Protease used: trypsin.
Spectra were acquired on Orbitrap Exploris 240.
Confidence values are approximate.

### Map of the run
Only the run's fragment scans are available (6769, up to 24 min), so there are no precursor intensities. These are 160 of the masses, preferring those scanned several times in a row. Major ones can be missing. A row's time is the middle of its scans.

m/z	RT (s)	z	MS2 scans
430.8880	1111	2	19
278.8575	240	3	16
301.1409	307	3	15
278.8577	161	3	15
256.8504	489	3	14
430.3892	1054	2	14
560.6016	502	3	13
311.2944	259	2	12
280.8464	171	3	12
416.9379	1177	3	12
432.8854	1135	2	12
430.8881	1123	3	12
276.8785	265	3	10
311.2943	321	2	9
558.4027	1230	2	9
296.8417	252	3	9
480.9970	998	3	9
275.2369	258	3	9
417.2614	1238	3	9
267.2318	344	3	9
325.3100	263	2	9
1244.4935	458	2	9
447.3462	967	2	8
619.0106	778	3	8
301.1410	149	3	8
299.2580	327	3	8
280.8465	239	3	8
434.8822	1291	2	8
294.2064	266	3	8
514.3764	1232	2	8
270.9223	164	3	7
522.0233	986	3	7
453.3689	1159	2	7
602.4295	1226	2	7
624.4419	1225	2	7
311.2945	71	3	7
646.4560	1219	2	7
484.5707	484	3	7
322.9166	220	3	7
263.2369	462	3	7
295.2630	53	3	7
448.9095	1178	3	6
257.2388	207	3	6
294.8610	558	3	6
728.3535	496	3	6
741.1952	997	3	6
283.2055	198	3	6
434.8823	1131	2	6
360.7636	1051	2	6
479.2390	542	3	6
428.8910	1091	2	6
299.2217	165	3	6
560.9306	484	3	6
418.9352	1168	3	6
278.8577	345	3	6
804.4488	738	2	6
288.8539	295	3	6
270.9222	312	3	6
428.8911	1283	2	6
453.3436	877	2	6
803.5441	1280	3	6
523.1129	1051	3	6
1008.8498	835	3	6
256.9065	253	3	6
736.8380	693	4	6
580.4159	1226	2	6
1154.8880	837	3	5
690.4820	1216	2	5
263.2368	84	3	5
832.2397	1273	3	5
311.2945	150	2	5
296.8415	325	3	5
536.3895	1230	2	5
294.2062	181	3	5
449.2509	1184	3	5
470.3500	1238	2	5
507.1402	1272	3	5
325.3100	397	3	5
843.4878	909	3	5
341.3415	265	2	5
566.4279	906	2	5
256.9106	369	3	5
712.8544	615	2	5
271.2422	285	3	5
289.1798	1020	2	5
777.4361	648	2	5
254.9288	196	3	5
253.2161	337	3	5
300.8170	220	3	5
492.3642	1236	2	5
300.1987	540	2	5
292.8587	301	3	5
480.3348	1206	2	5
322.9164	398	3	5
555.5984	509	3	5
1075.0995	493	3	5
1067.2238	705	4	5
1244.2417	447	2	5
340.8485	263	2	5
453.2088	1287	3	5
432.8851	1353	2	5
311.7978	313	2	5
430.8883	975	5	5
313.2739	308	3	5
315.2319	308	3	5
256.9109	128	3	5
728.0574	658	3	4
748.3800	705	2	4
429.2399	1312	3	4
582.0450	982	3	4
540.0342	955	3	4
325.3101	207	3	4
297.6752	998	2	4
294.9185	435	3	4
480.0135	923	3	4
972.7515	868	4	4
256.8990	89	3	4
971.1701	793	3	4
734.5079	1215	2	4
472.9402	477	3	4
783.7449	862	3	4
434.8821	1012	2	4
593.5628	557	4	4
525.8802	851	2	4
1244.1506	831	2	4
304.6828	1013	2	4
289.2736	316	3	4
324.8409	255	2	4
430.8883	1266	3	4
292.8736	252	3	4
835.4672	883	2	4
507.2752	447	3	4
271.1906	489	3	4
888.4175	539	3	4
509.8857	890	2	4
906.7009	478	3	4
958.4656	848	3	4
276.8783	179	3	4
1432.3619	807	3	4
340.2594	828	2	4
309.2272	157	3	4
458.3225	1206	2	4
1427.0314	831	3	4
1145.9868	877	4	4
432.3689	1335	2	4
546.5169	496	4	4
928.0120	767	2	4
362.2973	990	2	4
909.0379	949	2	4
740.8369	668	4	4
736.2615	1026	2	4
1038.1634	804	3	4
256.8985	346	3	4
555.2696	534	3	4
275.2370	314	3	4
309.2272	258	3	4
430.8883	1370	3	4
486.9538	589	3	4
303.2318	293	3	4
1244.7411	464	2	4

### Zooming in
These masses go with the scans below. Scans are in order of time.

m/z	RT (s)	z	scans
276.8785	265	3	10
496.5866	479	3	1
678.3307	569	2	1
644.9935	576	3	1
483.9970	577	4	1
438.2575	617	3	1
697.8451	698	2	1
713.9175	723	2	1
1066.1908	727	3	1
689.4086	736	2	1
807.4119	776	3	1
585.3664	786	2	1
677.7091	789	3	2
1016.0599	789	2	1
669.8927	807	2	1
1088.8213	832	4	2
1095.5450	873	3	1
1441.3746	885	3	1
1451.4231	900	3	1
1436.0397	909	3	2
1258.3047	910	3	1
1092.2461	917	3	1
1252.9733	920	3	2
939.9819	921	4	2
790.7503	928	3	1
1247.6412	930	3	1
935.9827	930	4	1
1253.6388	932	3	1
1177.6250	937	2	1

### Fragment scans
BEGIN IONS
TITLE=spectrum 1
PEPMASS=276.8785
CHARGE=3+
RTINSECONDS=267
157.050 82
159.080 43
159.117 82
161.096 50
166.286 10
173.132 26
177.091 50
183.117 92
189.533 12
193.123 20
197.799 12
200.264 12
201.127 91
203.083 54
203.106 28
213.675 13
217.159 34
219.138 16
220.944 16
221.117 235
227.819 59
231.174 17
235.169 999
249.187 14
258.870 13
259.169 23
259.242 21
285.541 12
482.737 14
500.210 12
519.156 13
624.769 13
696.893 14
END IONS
Peptide call: not identified

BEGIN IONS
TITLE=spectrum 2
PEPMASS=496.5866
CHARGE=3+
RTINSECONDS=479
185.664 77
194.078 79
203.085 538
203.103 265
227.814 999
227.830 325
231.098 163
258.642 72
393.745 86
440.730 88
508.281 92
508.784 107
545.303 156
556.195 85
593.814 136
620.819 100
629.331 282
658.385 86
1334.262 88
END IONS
Peptide call: TEAGNGGDKLEAVAR (prob. 90%)
Ion assignments: 629.33 -> y13²⁺ | 203.10 -> a2 | 231.10 -> b2 | 545.30 -> y5 | 593.81 -> y12²⁺ | 508.78 -> y10²⁺ 13C | 620.82 -> y13-NH3²⁺ | 508.28 -> y10²⁺ | 658.39 -> y6 | 393.75 -> y7²⁺

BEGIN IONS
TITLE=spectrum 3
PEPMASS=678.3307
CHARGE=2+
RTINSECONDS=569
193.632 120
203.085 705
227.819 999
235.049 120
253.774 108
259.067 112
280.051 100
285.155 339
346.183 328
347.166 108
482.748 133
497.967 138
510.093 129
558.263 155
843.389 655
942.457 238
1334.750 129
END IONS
Peptide call: NGLEVGVEPDGNR (prob. 90%)
Ion assignments: 843.39 -> y8 | 285.16 -> b3 | 346.18 -> y3 | 942.46 -> y9 | 558.26 -> y5

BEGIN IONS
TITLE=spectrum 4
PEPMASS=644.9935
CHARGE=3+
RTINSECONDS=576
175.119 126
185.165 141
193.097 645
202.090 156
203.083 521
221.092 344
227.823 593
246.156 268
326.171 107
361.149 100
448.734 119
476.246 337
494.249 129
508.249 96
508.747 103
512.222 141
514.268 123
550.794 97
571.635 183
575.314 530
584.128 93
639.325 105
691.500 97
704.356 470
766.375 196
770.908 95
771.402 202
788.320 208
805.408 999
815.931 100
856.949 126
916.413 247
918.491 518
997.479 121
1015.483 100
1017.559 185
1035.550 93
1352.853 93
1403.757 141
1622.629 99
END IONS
Peptide call: GYATHEEKVLTEVTEAR (prob. 99%)
Ion assignments: 805.41 -> y7 | 193.10 -> a2 | 575.31 -> y5 | 203.08 -> b2-H2O | 918.49 -> y8 | 704.36 -> y6 | 221.09 -> b2 | 476.25 -> y4 | 246.16 -> y2 | 916.41 -> b8 | 788.32 -> b7 | 1017.56 -> y9 | 571.64 -> y15³⁺ | 512.22 -> b5-H2O | 1403.76 -> y12 | 175.12 -> y1 | 856.95 -> y15²⁺ | 997.48 -> b9-H2O | 639.33 -> precursor-NH3³⁺ | 508.75 -> b9²⁺ 13C | 1015.48 -> b9 | 508.25 -> b9²⁺ | 770.91 -> y13²⁺

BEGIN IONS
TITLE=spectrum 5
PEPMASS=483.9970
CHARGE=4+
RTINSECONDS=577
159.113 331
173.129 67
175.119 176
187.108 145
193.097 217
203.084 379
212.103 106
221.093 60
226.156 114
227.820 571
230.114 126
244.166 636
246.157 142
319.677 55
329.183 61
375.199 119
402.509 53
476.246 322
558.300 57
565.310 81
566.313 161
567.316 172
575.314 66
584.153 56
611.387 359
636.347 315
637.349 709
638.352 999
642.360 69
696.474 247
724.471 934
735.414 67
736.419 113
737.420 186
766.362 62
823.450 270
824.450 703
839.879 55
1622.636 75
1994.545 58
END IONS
The same neutral mass as scan 4, at another charge and at about the same time. Shared peaks include that scan's b2, y1, y2, y4 and y5.
Peptide call: GYATHEEKVLTEVTEAR (prob. 90%)
Ion assignments: 203.08 -> b2-H2O | 476.25 -> y4 | 193.10 -> a2 | 175.12 -> y1 | 246.16 -> y2 | 230.11 -> y4-NH3²⁺ | 375.20 -> y3 | 575.31 -> y5 | 221.09 -> b2
Likely interfering peptide: AASVANYLR (2+), giving 329.18 -> b4 | 565.31 -> y4 | 636.35 -> y5 | 735.41 -> y6

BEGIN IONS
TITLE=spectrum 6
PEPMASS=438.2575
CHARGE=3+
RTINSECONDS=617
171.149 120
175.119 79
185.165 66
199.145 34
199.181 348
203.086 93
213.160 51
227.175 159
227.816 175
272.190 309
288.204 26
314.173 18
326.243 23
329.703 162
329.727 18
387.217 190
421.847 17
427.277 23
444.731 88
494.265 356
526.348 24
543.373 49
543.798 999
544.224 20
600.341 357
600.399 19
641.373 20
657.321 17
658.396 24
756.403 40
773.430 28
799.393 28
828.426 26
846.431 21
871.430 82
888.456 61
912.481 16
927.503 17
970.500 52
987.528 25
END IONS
Peptide call: ILVVDDDVRLR (prob. 99%)
Ion assignments: 543.80 -> y9²⁺ | 600.34 -> y10²⁺ | 494.27 -> y8²⁺ | 199.18 -> a2 | 272.19 -> y4²⁺ | 387.22 -> y6²⁺ | 329.70 -> y5²⁺ | 227.18 -> b2 | 171.15 -> int. VV-CO | 444.73 -> y7²⁺ | 871.43 -> y7-NH3 | 175.12 -> y1 | 185.17 -> int. LV-CO | 888.46 -> y7 | 970.50 -> y8-NH3 | 213.16 -> int. LV | 543.37 -> y4 | 756.40 -> y6-NH3 | 199.15 -> int. VV | 773.43 -> y6 | 288.20 -> y2 | 987.53 -> y8 | 526.35 -> y4-NH3 | 658.40 -> y5 | 326.24 -> b3 | 427.28 -> y3-NH3 | 641.37 -> y5-NH3 | 314.17 -> int. VVD

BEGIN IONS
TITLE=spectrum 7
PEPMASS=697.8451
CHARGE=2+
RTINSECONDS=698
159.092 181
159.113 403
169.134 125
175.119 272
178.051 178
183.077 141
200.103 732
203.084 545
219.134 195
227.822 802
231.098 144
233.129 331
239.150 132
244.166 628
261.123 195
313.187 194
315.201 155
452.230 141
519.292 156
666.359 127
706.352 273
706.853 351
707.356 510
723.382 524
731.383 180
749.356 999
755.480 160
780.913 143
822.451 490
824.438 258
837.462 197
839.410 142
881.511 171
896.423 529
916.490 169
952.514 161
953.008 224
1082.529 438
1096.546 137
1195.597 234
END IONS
Peptide call: AQIWFPAYENR (prob. 99%)
Ion assignments: 749.36 -> y6 | 200.10 -> b2 | 896.42 -> y7 | 175.12 -> y1 | 1195.60 -> y9 | 313.19 -> b3 | 159.09 -> W immonium | 183.08 -> b2-NH3

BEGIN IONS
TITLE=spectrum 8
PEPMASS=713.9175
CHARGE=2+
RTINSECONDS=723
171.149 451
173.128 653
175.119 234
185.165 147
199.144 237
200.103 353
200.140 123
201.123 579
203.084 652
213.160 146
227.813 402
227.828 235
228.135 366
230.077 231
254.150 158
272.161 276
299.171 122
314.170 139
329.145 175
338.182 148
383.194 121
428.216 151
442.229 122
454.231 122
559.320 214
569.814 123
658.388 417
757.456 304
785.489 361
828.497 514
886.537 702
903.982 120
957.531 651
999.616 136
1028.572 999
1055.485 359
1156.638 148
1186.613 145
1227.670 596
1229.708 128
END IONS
Peptide call: VVDNLTGGVAQLLK (prob. 90%)
Ion assignments: 886.54 -> y9 | 171.15 -> a2 | 785.49 -> y8 | 199.14 -> b2 | 428.22 -> b4 | 314.17 -> b3 | 999.62 -> y10

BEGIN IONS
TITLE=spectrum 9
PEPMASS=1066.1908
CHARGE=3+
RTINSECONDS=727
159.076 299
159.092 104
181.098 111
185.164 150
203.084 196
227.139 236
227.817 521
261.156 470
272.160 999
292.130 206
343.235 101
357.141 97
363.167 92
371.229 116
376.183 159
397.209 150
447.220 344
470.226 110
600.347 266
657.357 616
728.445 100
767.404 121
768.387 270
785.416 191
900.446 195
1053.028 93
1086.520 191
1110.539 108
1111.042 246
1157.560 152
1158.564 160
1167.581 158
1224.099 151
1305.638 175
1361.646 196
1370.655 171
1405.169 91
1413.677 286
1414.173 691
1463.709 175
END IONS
Peptide call: SALVSEYNIDASRLSTQGFAWDQPIADNK (prob. 99%)
Ion assignments: 272.16 -> b3 | 1414.17 -> y25²⁺ 13C | 657.36 -> y6 | 261.16 -> y2 | 447.22 -> y4 | 159.08 -> b2 | 1413.68 -> y25²⁺ | 768.39 -> y7-NH3 | 1111.04 -> y20²⁺ 13C | 1361.65 -> y12 | 900.45 -> y8 | 1086.52 -> y9 | 785.42 -> y7 | 1305.64 -> y23²⁺ | 1158.56 -> y21-NH3²⁺ | 376.18 -> y3 | 1157.56 -> y10 | 1224.10 -> y22²⁺ | 397.21 -> int. PIAD | 767.40 -> y7-H2O | 371.23 -> b4 | 1110.54 -> y20²⁺ | 159.09 -> W immonium | 343.24 -> a4 | 1053.03 -> y19²⁺ | 1405.17 -> y25-NH3²⁺

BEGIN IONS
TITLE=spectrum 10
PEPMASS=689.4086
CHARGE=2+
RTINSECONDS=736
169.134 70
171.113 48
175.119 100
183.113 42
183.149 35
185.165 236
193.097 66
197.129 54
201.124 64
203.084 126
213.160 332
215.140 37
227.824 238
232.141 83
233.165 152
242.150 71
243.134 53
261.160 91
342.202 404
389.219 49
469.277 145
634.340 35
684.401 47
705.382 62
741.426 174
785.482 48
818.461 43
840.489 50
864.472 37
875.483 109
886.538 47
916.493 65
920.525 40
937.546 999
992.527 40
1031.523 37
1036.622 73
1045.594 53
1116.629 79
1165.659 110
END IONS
Peptide call: VLEVPVGPELLGR (prob. 99%)
Ion assignments: 937.55 -> y9 | 342.20 -> b3 | 213.16 -> b2 | 185.17 -> a2 | 741.43 -> y7 | 469.28 -> y9²⁺ | 1165.66 -> y11 | 175.12 -> y1 | 232.14 -> y2 | 1036.62 -> y10 | 169.13 -> int. VP-CO | 197.13 -> int. VP | 243.13 -> int. LE | 840.49 -> y8 | 171.11 -> int. LG | 684.40 -> y6 | 215.14 -> int. LE-CO

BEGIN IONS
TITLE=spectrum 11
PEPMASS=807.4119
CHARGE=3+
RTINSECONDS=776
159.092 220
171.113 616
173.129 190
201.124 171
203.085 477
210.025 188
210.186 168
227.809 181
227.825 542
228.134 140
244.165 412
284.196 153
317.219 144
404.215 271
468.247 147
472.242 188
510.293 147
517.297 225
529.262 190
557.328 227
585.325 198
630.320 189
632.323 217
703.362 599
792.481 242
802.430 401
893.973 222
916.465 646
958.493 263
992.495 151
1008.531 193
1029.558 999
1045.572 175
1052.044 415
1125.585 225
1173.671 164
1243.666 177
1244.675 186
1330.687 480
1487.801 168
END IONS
Peptide call: AGSAEIIVAGGMESMTNAPYLLPK (prob. 60%)
Ion assignments: 244.17 -> y2 | 529.26 -> b6

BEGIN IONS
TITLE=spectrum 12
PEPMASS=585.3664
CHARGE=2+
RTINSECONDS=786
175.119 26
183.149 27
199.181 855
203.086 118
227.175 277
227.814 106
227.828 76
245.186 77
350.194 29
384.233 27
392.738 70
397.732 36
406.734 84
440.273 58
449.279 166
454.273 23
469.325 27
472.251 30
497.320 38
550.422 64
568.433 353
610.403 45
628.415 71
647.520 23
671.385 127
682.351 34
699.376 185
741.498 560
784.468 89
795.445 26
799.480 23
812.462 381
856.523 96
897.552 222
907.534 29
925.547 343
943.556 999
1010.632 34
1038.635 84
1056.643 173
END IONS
Peptide call: LLSDIRNILL (prob. 99%)
Ion assignments: 943.56 -> y8 | 199.18 -> a2 | 741.50 -> y6 | 812.46 -> b7 | 925.55 -> b8 | 227.18 -> b2 | 897.55 -> a8 | 1056.64 -> y9 | 856.52 -> y7 | 784.47 -> a7 | 406.73 -> b7²⁺ | 1038.64 -> b9 | 245.19 -> y2 | 628.42 -> y5 | 497.32 -> int. IRNI | 397.73 -> b7-H2O²⁺ | 1010.63 -> a9 | 472.25 -> int. SDIR | 907.53 -> b8-H2O | 384.23 -> int. IRN | 454.27 -> b8-H2O²⁺

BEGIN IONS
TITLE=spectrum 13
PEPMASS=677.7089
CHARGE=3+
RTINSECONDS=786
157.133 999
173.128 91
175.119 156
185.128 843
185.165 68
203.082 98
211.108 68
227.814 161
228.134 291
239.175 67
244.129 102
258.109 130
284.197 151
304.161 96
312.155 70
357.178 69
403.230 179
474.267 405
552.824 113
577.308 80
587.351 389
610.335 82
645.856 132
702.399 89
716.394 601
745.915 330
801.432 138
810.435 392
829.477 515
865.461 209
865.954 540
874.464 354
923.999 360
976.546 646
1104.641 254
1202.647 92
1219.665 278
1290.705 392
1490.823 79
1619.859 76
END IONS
Peptide call: ALVQESIADKFLELAVER (prob. 99%)
Ion assignments: 157.13 -> a2 | 185.13 -> b2 | 976.55 -> y8 | 716.39 -> y6 | 865.95 -> y15-NH3²⁺ | 829.48 -> y7 | 474.27 -> y4 | 810.44 -> y14²⁺ | 1290.71 -> y11 | 587.35 -> y5 | 924.00 -> y16²⁺ | 874.46 -> y15²⁺ | 745.92 -> y13²⁺ | 228.13 -> int. VQ | 1219.67 -> y10 | 1104.64 -> y9 | 865.46 -> y15-H2O²⁺ | 403.23 -> y3 | 175.12 -> y1 | 284.20 -> b3 | 801.43 -> y14-H2O²⁺ | 645.86 -> y11²⁺ | 258.11 -> int. QE | 552.82 -> y9²⁺ | 244.13 -> int. DK | 304.16 -> y2 | 1202.65 -> b11 | 702.40 -> y12²⁺ | 610.34 -> y10²⁺ | 1490.82 -> y13 | 1619.86 -> y14 | 357.18 -> int. VQE

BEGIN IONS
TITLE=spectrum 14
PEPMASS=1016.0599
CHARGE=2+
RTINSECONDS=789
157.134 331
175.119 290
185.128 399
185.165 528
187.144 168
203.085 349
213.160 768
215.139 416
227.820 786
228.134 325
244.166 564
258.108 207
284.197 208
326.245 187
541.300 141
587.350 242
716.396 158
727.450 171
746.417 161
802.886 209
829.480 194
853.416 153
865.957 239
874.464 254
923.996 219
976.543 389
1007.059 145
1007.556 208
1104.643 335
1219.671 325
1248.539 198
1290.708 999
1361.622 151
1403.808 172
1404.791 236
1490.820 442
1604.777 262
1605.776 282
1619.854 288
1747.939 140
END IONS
Same neutral mass as scan 13, at another charge and at about the same time. Recurring here: that scan's y8, y9, y10, y11, y13, y14, y15²⁺ and y16²⁺.
Peptide call: ALVQESIADKFLELAVER (prob. 99%)
Ion assignments: 1290.71 -> y11 | 213.16 -> int. LV | 185.17 -> int. LV-CO | 1490.82 -> y13 | 185.13 -> b2 | 976.54 -> y8 | 1104.64 -> y9 | 157.13 -> a2 | 1219.67 -> y10 | 228.13 -> int. VQ | 175.12 -> y1 | 1619.85 -> y14 | 874.46 -> y15²⁺ | 587.35 -> y5 | 865.96 -> y15-NH3²⁺ | 924.00 -> y16²⁺ | 1007.56 -> precursor-NH3²⁺ | 284.20 -> b3 | 258.11 -> int. QE | 829.48 -> y7 | 1403.81 -> y12 | 716.40 -> y6 | 1007.06 -> precursor-H2O²⁺ | 541.30 -> b5 | 1747.94 -> y15

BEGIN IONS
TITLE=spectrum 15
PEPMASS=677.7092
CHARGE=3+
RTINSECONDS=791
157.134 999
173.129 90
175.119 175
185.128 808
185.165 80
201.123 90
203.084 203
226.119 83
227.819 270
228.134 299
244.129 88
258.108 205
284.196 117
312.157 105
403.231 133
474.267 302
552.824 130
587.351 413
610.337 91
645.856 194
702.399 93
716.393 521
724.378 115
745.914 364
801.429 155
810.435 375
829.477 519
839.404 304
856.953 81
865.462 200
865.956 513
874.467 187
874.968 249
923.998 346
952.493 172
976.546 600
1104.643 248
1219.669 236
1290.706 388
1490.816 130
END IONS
Same neutral mass as scan 14, at another charge and at about the same time. The peaks in common include that scan's y7, y8, y9, y10, y11, y13, y15²⁺ and y16²⁺.
Peptide call: ALVQESIADKFLELAVER (prob. 99%)
Ion assignments: 157.13 -> a2 | 185.13 -> b2 | 976.55 -> y8 | 716.39 -> y6 | 829.48 -> y7 | 865.96 -> y15-NH3²⁺ | 587.35 -> y5 | 1290.71 -> y11 | 810.44 -> y14²⁺ | 745.91 -> y13²⁺ | 924.00 -> y16²⁺ | 474.27 -> y4 | 228.13 -> int. VQ | 874.97 -> y15²⁺ 13C | 1104.64 -> y9 | 1219.67 -> y10 | 258.11 -> int. QE | 865.46 -> y15-H2O²⁺ | 645.86 -> y11²⁺ | 874.47 -> y15²⁺ | 175.12 -> y1 | 801.43 -> y14-H2O²⁺ | 403.23 -> y3 | 1490.82 -> y13 | 552.82 -> y9²⁺ | 284.20 -> b3 | 702.40 -> y12²⁺ | 610.34 -> y10²⁺ | 173.13 -> int. SI-CO | 201.12 -> int. SI | 244.13 -> int. DK

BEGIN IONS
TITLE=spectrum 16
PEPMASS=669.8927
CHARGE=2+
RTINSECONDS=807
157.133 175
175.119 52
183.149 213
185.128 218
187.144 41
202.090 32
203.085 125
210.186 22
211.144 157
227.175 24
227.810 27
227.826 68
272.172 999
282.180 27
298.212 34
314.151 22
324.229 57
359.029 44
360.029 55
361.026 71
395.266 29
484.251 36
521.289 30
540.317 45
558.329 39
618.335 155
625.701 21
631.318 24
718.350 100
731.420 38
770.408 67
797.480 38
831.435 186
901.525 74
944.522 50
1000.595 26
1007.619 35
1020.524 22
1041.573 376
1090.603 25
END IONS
Peptide call: ALLPILSFPDPR (prob. 99%)
Ion assignments: 272.17 -> y2 | 1041.57 -> y9 | 185.13 -> b2 | 183.15 -> int. LP-CO | 831.44 -> y7 | 157.13 -> a2 | 211.14 -> int. LP | 718.35 -> y6 | 324.23 -> int. LLP | 175.12 -> y1 | 944.52 -> y8 | 558.33 -> int. PILSF | 484.25 -> y4 | 298.21 -> b3 | 521.29 -> y9²⁺ | 395.27 -> b4 | 631.32 -> y5
Likely interfering peptide: IIKVEVDPLVGLLPFQAR (3+), giving 227.18 -> b2 | 618.34 -> y5 | 731.42 -> y6 | 797.48 -> b7 | 901.53 -> y8 | 1000.60 -> y9 | 1007.62 -> b9

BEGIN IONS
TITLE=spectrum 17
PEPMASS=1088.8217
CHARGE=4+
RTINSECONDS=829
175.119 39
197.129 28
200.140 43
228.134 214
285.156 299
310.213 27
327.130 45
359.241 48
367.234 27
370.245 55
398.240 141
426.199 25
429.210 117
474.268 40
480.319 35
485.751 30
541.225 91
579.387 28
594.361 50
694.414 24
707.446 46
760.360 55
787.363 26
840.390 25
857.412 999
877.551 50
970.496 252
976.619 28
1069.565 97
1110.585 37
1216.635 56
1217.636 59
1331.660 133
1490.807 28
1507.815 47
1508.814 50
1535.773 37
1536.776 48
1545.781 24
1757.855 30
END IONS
Peptide call: QLYLTYTDENVATSVILGKQQLNTIWTDNAIDGLVGTGVK (prob. 60%)
Ion assignments: 1110.59 -> b20-H2O²⁺ | 1545.78 -> y15

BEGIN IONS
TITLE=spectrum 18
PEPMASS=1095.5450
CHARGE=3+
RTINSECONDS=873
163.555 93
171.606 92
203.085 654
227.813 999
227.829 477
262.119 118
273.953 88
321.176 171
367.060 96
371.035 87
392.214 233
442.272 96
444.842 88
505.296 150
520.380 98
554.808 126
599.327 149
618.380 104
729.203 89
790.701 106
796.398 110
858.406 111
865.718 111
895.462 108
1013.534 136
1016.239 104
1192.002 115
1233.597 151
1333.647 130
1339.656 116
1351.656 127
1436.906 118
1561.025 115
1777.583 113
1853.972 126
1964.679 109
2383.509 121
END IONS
Peptide call: VVNNSIDGLTLAAFAVDSFNTDTEGDILASSK (prob. 60%)
Ion assignments: 392.21 -> y4 | 321.18 -> y3 | 505.30 -> y5 | 1013.53 -> b10 | 895.46 -> b9-NH3 | 618.38 -> y6

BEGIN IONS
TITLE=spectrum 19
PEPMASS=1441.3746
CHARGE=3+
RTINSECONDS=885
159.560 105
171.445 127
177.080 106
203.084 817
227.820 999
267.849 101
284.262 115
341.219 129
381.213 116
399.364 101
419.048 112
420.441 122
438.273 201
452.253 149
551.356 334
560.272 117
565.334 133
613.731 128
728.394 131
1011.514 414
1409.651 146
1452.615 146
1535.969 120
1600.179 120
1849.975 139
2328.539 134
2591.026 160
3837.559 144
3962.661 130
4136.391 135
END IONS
Peptide call: FNNSSEFNIENIQGDTLPLVQIVYGSGNM[Oxidation]LPDAYLAYAK (prob. 60%)
Ion assignments: 1011.51 -> y9 | 452.25 -> y4 | 1409.65 -> b12 | 565.33 -> y5 | 728.39 -> y6 | 381.21 -> y3

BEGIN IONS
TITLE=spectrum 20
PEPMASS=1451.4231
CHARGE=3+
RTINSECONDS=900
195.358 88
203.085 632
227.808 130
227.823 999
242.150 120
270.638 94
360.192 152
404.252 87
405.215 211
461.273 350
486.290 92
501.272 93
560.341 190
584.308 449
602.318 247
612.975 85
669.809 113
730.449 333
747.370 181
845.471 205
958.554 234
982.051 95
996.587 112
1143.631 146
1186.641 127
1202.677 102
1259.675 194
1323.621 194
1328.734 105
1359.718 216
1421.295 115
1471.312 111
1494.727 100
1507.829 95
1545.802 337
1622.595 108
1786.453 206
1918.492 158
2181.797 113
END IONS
Peptide call: QLYLTYTDENVATSVILGKQQLNTIWTDNAIDGLVGTGVK (prob. 90%)
Ion assignments: 461.27 -> y5 | 1545.80 -> y15 | 730.45 -> y8 | 602.32 -> b5-NH3 | 958.55 -> y10 | 1359.72 -> y14 | 405.22 -> b3 | 845.47 -> y9 | 1323.62 -> b11-NH3 | 560.34 -> y6 | 1143.63 -> y12 | 242.15 -> b2 | 1471.31 -> y28²⁺ | 1494.73 -> b13-H2O | 501.27 -> b4-NH3 | 404.25 -> y4

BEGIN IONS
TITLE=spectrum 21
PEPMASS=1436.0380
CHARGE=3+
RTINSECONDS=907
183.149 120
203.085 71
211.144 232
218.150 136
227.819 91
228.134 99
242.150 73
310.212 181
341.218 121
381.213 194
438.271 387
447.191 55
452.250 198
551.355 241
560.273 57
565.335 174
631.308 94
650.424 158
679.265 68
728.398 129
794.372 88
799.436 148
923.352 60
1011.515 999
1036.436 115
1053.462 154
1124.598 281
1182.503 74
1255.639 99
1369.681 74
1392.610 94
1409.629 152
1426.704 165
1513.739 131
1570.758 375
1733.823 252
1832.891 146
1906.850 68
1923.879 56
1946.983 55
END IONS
Peptide call: FNNSSEFNIENIQGDTLPLVQIVYGSGNMLPDAYLAYAK (prob. 99%)
Ion assignments: 1011.52 -> y9 | 438.27 -> int. PLVQ | 1570.76 -> y15 | 1124.60 -> y10 | 1733.82 -> y16 | 551.36 -> int. PLVQI | 211.14 -> int. LP | 452.25 -> y4 | 381.21 -> y3 | 310.21 -> int. PLV | 565.34 -> y5 | 1426.70 -> y13 | 650.42 -> int. PLVQIV | 1053.46 -> b9 | 1409.63 -> b12 | 799.44 -> y7 | 1832.89 -> y17 | 218.15 -> y2 | 1513.74 -> y14 | 728.40 -> y6 | 341.22 -> int. LVQ | 183.15 -> int. LP-CO | 1036.44 -> b9-NH3 | 1255.64 -> y11 | 228.13 -> int. NI | 1392.61 -> b12-NH3 | 631.31 -> int. PDAYLA | 1182.50 -> b10 | 1369.68 -> y12 | 242.15 -> int. IQ | 679.27 -> b6 | 1906.85 -> b17-NH3 | 923.35 -> b8-NH3 | 560.27 -> int. PDAYL | 1923.88 -> b17

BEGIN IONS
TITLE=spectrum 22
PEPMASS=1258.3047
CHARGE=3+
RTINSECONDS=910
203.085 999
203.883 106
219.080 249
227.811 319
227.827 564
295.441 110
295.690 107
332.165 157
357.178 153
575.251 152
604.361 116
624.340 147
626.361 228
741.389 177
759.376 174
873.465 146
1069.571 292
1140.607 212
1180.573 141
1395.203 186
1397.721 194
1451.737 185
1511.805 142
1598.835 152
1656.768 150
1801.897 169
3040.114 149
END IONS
Peptide call: AM[Oxidation]LQDIAILTGATVISEEVGM[Oxidation]SLEQASLQDLGTAHK (prob. 90%)
Ion assignments: 1069.57 -> y10 | 219.08 -> b2 | 626.36 -> y6 | 1140.61 -> y11 | 1397.72 -> y13 | 741.39 -> y7 | 759.38 -> b7 | 1801.90 -> y17 | 332.17 -> b3 | 357.18 -> int. LQD | 575.25 -> b5 | 624.34 -> b6-CH4SO

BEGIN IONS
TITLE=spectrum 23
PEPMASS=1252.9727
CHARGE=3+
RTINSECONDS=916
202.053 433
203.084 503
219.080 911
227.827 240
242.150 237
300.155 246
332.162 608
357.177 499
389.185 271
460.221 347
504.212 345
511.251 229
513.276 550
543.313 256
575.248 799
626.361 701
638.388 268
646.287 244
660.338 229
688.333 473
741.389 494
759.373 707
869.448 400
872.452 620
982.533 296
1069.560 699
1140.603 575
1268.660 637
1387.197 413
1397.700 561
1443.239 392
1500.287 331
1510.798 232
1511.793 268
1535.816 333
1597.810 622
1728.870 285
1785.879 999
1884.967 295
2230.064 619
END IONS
Compared with scan 22, the neutral mass is about 16.00 Da lighter. Shared peaks include that scan's b3, b5, b7, y6, y7, y10, y11 and y13. Shifted by that mass: that scan's y17 to 1785.88.
Peptide call: AM[Oxidation]LQDIAILTGATVISEEVGMSLEQASLQDLGTAHK (prob. 99%)
Ion assignments: 1785.88 -> y17 | 219.08 -> b2 | 575.25 -> b5 | 759.37 -> b7 | 626.36 -> y6 | 1069.56 -> y10 | 1268.66 -> y12 | 1597.81 -> y15 | 872.45 -> b8 | 2230.06 -> y21 | 332.16 -> b3 | 1140.60 -> y11 | 1397.70 -> y13 | 513.28 -> y5 | 357.18 -> int. LQD | 741.39 -> y7 | 688.33 -> b6 | 869.45 -> y8 | 1443.24 -> y28²⁺ | 460.22 -> b4 | 504.21 -> int. M[Oxidation]LQD | 982.53 -> y9 | 1884.97 -> y18 | 1728.87 -> y16 | 389.19 -> int. M[Oxidation]LQ | 1511.79 -> y14 13C | 300.16 -> int. DIA | 242.15 -> int. LQ | 1510.80 -> y14 | 511.25 -> b5-CH4SO | 660.34 -> a6

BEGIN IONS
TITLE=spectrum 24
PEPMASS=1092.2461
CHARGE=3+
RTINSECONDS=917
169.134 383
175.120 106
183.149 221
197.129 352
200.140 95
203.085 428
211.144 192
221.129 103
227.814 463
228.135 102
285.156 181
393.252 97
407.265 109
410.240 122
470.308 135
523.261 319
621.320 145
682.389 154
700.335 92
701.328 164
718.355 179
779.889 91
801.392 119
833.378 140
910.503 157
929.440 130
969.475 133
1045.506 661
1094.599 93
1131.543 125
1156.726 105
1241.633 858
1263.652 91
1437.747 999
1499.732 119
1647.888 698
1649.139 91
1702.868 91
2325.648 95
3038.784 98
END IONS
Peptide call: TFQNNIDIGQVGINIPIPVPVPFFSFTGSR (prob. 90%)
Ion assignments: 1437.75 -> y13 | 1241.63 -> y11 | 1647.89 -> y15 | 1045.51 -> y9 | 169.13 -> int. PV-CO | 197.13 -> int. PV | 523.26 -> y9²⁺ | 183.15 -> int. IP-CO | 211.14 -> int. IP | 285.16 -> int. GQV | 718.36 -> b6 | 701.33 -> b6-NH3 | 621.32 -> y11²⁺ | 833.38 -> b7 | 929.44 -> b8-NH3 | 1131.54 -> b10 | 801.39 -> y7 | 407.27 -> int. PIPV | 175.12 -> y1 | 221.13 -> a2 | 228.14 -> int. NI | 393.25 -> int. PVPV | 200.14 -> int. NI-CO | 700.34 -> b6-H2O

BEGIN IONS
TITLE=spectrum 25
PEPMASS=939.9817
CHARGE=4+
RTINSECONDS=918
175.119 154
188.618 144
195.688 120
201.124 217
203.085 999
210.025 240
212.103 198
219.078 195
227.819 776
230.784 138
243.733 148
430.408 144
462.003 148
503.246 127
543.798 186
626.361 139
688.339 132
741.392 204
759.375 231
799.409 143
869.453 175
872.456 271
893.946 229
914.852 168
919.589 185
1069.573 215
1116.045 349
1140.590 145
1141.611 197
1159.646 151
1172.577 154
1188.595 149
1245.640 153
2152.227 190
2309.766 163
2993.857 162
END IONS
Same neutral mass as scan 23, in a different charge state and at about the same time. Recurring here: scan 23's b6, b7, b8, y6, y7, y8, y10 and y11.
Peptide call: AM[Oxidation]LQDIAILTGATVISEEVGMSLEQASLQDLGTAHK (prob. 90%)
Ion assignments: 872.46 -> b8 | 759.38 -> b7 | 1069.57 -> y10 | 741.39 -> y7 | 219.08 -> b2 | 869.45 -> y8 | 1140.59 -> y11 | 799.41 -> y15²⁺ | 626.36 -> y6 | 688.34 -> b6

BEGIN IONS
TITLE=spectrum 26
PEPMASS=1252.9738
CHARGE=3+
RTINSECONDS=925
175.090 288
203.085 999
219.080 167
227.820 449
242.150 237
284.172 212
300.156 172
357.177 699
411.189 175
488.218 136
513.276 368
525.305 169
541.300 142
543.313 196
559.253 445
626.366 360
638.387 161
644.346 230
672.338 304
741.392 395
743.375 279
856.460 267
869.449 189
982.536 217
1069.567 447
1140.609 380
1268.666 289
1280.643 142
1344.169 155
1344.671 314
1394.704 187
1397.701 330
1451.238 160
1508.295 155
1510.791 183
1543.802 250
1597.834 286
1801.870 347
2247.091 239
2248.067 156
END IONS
The same neutral mass as scan 25, at another charge and at about the same time. A modification may sit on another residue here, which would move the fragments between the two sites. The peaks in common include that scan's y6, y7, y8, y10 and y11.
Peptide call: AMLQDIAILTGATVISEEVGM[Oxidation]SLEQASLQDLGTAHK (prob. 99%)
Ion assignments: 203.09 -> b2 | 357.18 -> int. LQD | 1069.57 -> y10 | 559.25 -> b5 | 741.39 -> y7 | 1140.61 -> y11 | 513.28 -> y5 | 626.37 -> y6 | 1801.87 -> y17 | 1397.70 -> y13 | 1344.67 -> y26²⁺ 13C | 672.34 -> b6 | 1268.67 -> y12 | 175.09 -> a2 | 1597.83 -> y15 | 743.38 -> b7 | 856.46 -> b8 | 2247.09 -> b22 | 242.15 -> int. LQ | 644.35 -> a6 | 982.54 -> y9 | 284.17 -> y2 | 869.45 -> y8 | 1394.70 -> y27²⁺ | 1510.79 -> y14 | 300.16 -> int. DIA | 1451.24 -> y28²⁺ | 1344.17 -> y26²⁺ | 488.22 -> int. MLQD

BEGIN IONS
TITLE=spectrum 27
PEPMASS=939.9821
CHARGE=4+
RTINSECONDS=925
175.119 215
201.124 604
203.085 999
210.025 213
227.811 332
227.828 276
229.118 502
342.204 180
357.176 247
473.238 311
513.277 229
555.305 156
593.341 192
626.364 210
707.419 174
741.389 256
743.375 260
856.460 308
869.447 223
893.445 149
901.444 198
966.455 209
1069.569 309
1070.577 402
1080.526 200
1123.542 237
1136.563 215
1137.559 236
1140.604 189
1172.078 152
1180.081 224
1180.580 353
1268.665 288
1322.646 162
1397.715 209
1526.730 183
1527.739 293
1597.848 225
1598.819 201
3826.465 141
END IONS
Same neutral mass as scan 26, at another charge and at about the same time. Shared peaks include scan 26's y6, y7, y8, y10, y11, y12, y13 and y15.
Peptide call: AMLQDIAILTGATVISEEVGM[Oxidation]SLEQASLQDLGTAHK (prob. 90%)
Ion assignments: 203.09 -> b2 | 201.12 -> int. TV | 229.12 -> int. DI | 1070.58 -> b10 | 1180.58 -> y22²⁺ 13C | 1069.57 -> y10 | 856.46 -> b8 | 1268.67 -> y12 | 743.38 -> b7 | 741.39 -> y7 | 357.18 -> int. LQD | 1123.54 -> y21²⁺ | 513.28 -> y5 | 1597.85 -> y15 | 1180.08 -> y22²⁺ | 869.45 -> y8 | 626.36 -> y6 | 1397.72 -> y13 | 901.44 -> y17²⁺ | 1140.60 -> y11

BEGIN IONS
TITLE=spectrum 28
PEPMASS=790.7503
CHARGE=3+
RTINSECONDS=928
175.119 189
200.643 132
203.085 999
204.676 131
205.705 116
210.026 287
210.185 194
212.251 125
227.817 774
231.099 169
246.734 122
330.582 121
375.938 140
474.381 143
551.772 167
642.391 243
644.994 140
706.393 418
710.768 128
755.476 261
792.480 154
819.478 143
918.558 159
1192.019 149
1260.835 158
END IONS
Peptide call: VGNLEQSLAFYTEVLGM[Oxidation]TLLR (prob. 60%)
Ion assignments: 706.39 -> y6 | 755.48 -> y7-CH4SO | 642.39 -> y6-CH4SO | 175.12 -> y1 | 918.56 -> y8 | 819.48 -> y7

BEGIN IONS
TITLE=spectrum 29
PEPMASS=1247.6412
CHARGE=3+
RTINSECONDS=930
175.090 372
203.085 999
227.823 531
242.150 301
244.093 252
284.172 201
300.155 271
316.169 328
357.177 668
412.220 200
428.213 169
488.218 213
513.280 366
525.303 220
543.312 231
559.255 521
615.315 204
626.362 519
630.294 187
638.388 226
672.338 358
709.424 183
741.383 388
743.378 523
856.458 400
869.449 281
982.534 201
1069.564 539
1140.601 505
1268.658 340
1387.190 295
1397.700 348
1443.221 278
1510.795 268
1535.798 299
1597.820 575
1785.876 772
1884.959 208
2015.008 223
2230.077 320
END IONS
Relative to scan 23, this peptide measures about 15.99 Da lighter. Recurring here: scan 23's y12, y13, y14, y15, y17, y18, y21 and y28²⁺. Moved by the same mass: that scan's b2 to 203.09, b3 to 316.17, b5 to 559.26, b6 to 672.34, b7 to 743.38.
Peptide call: AMLQDIAILTGATVISEEVGMSLEQASLQDLGTAHK (prob. 99%)
Ion assignments: 203.09 -> b2 | 1785.88 -> y17 | 357.18 -> int. LQD | 1597.82 -> y15 | 1069.56 -> y10 | 743.38 -> b7 | 559.26 -> b5 | 626.36 -> y6 | 1140.60 -> y11 | 856.46 -> b8 | 741.38 -> y7 | 175.09 -> a2 | 513.28 -> y5 | 672.34 -> b6 | 1397.70 -> y13 | 1268.66 -> y12 | 316.17 -> b3 | 2230.08 -> y21 | 242.15 -> int. LQ | 869.45 -> y8 | 1443.22 -> y28²⁺ | 300.16 -> int. DIA | 1510.80 -> y14 | 244.09 -> int. QD | 488.22 -> int. MLQD | 1884.96 -> y18 | 982.53 -> y9 | 284.17 -> y2 | 428.21 -> int. QDIA

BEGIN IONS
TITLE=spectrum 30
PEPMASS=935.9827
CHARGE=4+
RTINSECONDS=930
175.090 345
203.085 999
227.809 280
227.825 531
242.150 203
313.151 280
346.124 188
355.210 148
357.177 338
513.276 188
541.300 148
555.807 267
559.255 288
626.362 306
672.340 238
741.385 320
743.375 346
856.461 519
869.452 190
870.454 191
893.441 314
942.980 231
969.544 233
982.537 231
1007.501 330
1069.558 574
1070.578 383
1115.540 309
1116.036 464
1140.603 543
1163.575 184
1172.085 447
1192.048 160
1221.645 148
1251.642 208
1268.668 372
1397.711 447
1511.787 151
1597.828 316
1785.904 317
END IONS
The same neutral mass as scan 29, at another charge and at about the same time. Recurring here: scan 29's y8, y9, y10, y11, y12, y13, y15 and y17.
Peptide call: AMLQDIAILTGATVISEEVGMSLEQASLQDLGTAHK (prob. 99%)
Ion assignments: 203.09 -> b2 | 1069.56 -> y10 | 1140.60 -> y11 | 856.46 -> b8 | 1116.04 -> y21²⁺ 13C | 1172.09 -> y22²⁺ | 1397.71 -> y13 | 1070.58 -> b10 | 1268.67 -> y12 | 743.38 -> b7 | 175.09 -> a2 | 357.18 -> int. LQD | 1007.50 -> y19²⁺ | 741.39 -> y7 | 1785.90 -> y17 | 1597.83 -> y15 | 893.44 -> y17²⁺ | 1115.54 -> y21²⁺ | 626.36 -> y6 | 559.26 -> b5 | 672.34 -> b6 | 969.54 -> b9 | 942.98 -> y18²⁺ | 982.54 -> y9 | 1251.64 -> y12-NH3 | 242.15 -> int. LQ | 870.45 -> y8 13C | 869.45 -> y8 | 346.12 -> int. SEE | 513.28 -> y5 | 1163.58 -> y22-NH3²⁺ | 355.21 -> y3

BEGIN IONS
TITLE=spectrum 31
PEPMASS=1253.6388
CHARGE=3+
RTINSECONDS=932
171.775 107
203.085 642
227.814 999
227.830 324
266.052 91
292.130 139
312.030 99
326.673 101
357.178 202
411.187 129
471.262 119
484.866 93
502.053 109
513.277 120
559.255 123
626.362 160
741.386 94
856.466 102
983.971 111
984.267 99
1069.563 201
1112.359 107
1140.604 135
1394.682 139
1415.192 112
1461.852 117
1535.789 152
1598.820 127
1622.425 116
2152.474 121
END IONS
Peptide call: AMLQDIAILTGATVISEEVGM[Oxidation]SLEQASLQDLGTAHK isolated at M+2 (prob. 90%)
Ion assignments: 203.09 -> b2 | 357.18 -> int. LQD | 1069.56 -> y10 | 626.36 -> y6 | 1394.68 -> y27²⁺ | 1140.60 -> y11 | 559.26 -> b5 | 513.28 -> y5 | 856.47 -> b8 | 741.39 -> y7

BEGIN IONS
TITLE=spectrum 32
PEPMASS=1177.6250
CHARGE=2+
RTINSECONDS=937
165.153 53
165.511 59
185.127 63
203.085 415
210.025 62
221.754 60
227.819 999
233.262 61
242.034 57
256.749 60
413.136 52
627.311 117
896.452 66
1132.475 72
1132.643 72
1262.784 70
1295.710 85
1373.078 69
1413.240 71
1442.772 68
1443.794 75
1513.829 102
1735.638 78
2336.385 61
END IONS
Peptide call: VGNLEQSLAFYTEVLGMTLLR (prob. 60%)
Ion assignments: 1513.83 -> y13 | 1295.71 -> y11 | 1132.64 -> y10 | 1442.77 -> y12

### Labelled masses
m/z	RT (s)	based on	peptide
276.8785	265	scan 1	unknown
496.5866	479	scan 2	TEAGNGGDKLEAVAR
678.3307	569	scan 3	NGLEVGVEPDGNR
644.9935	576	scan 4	GYATHEEKVLTEVTEAR
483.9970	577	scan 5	GYATHEEKVLTEVTEAR
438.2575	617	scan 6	ILVVDDDVRLR
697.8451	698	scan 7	AQIWFPAYENR
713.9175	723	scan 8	VVDNLTGGVAQLLK
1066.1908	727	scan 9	SALVSEYNIDASRLSTQGFAWDQPIADNK
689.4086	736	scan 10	VLEVPVGPELLGR
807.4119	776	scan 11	AGSAEIIVAGGMESMTNAPYLLPK (uncertain)
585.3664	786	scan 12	LLSDIRNILL
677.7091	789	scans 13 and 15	ALVQESIADKFLELAVER
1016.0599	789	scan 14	ALVQESIADKFLELAVER
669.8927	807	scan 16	ALLPILSFPDPR
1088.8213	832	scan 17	QLYLTYTDENVATSVILGKQQLNTIWTDNAIDGLVGTGVK (uncertain)
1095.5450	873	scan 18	VVNNSIDGLTLAAFAVDSFNTDTEGDILASSK (uncertain)
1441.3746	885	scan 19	FNNSSEFNIENIQGDTLPLVQIVYGSGNM[Oxidation]LPDAYLAYAK (uncertain)
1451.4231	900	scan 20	QLYLTYTDENVATSVILGKQQLNTIWTDNAIDGLVGTGVK
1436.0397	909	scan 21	FNNSSEFNIENIQGDTLPLVQIVYGSGNMLPDAYLAYAK
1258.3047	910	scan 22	AM[Oxidation]LQDIAILTGATVISEEVGM[Oxidation]SLEQASLQDLGTAHK
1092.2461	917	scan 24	TFQNNIDIGQVGINIPIPVPVPFFSFTGSR
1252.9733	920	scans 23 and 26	AM[Oxidation]LQDIAILTGATVISEEVGMSLEQASLQDLGTAHK
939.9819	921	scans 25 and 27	AMLQDIAILTGATVISEEVGM[Oxidation]SLEQASLQDLGTAHK
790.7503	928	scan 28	VGNLEQSLAFYTEVLGM[Oxidation]TLLR (uncertain)
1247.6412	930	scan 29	AMLQDIAILTGATVISEEVGMSLEQASLQDLGTAHK
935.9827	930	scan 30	AMLQDIAILTGATVISEEVGMSLEQASLQDLGTAHK
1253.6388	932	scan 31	AMLQDIAILTGATVISEEVGM[Oxidation]SLEQASLQDLGTAHK isolated at M+2
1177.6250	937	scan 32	VGNLEQSLAFYTEVLGMTLLR (uncertain)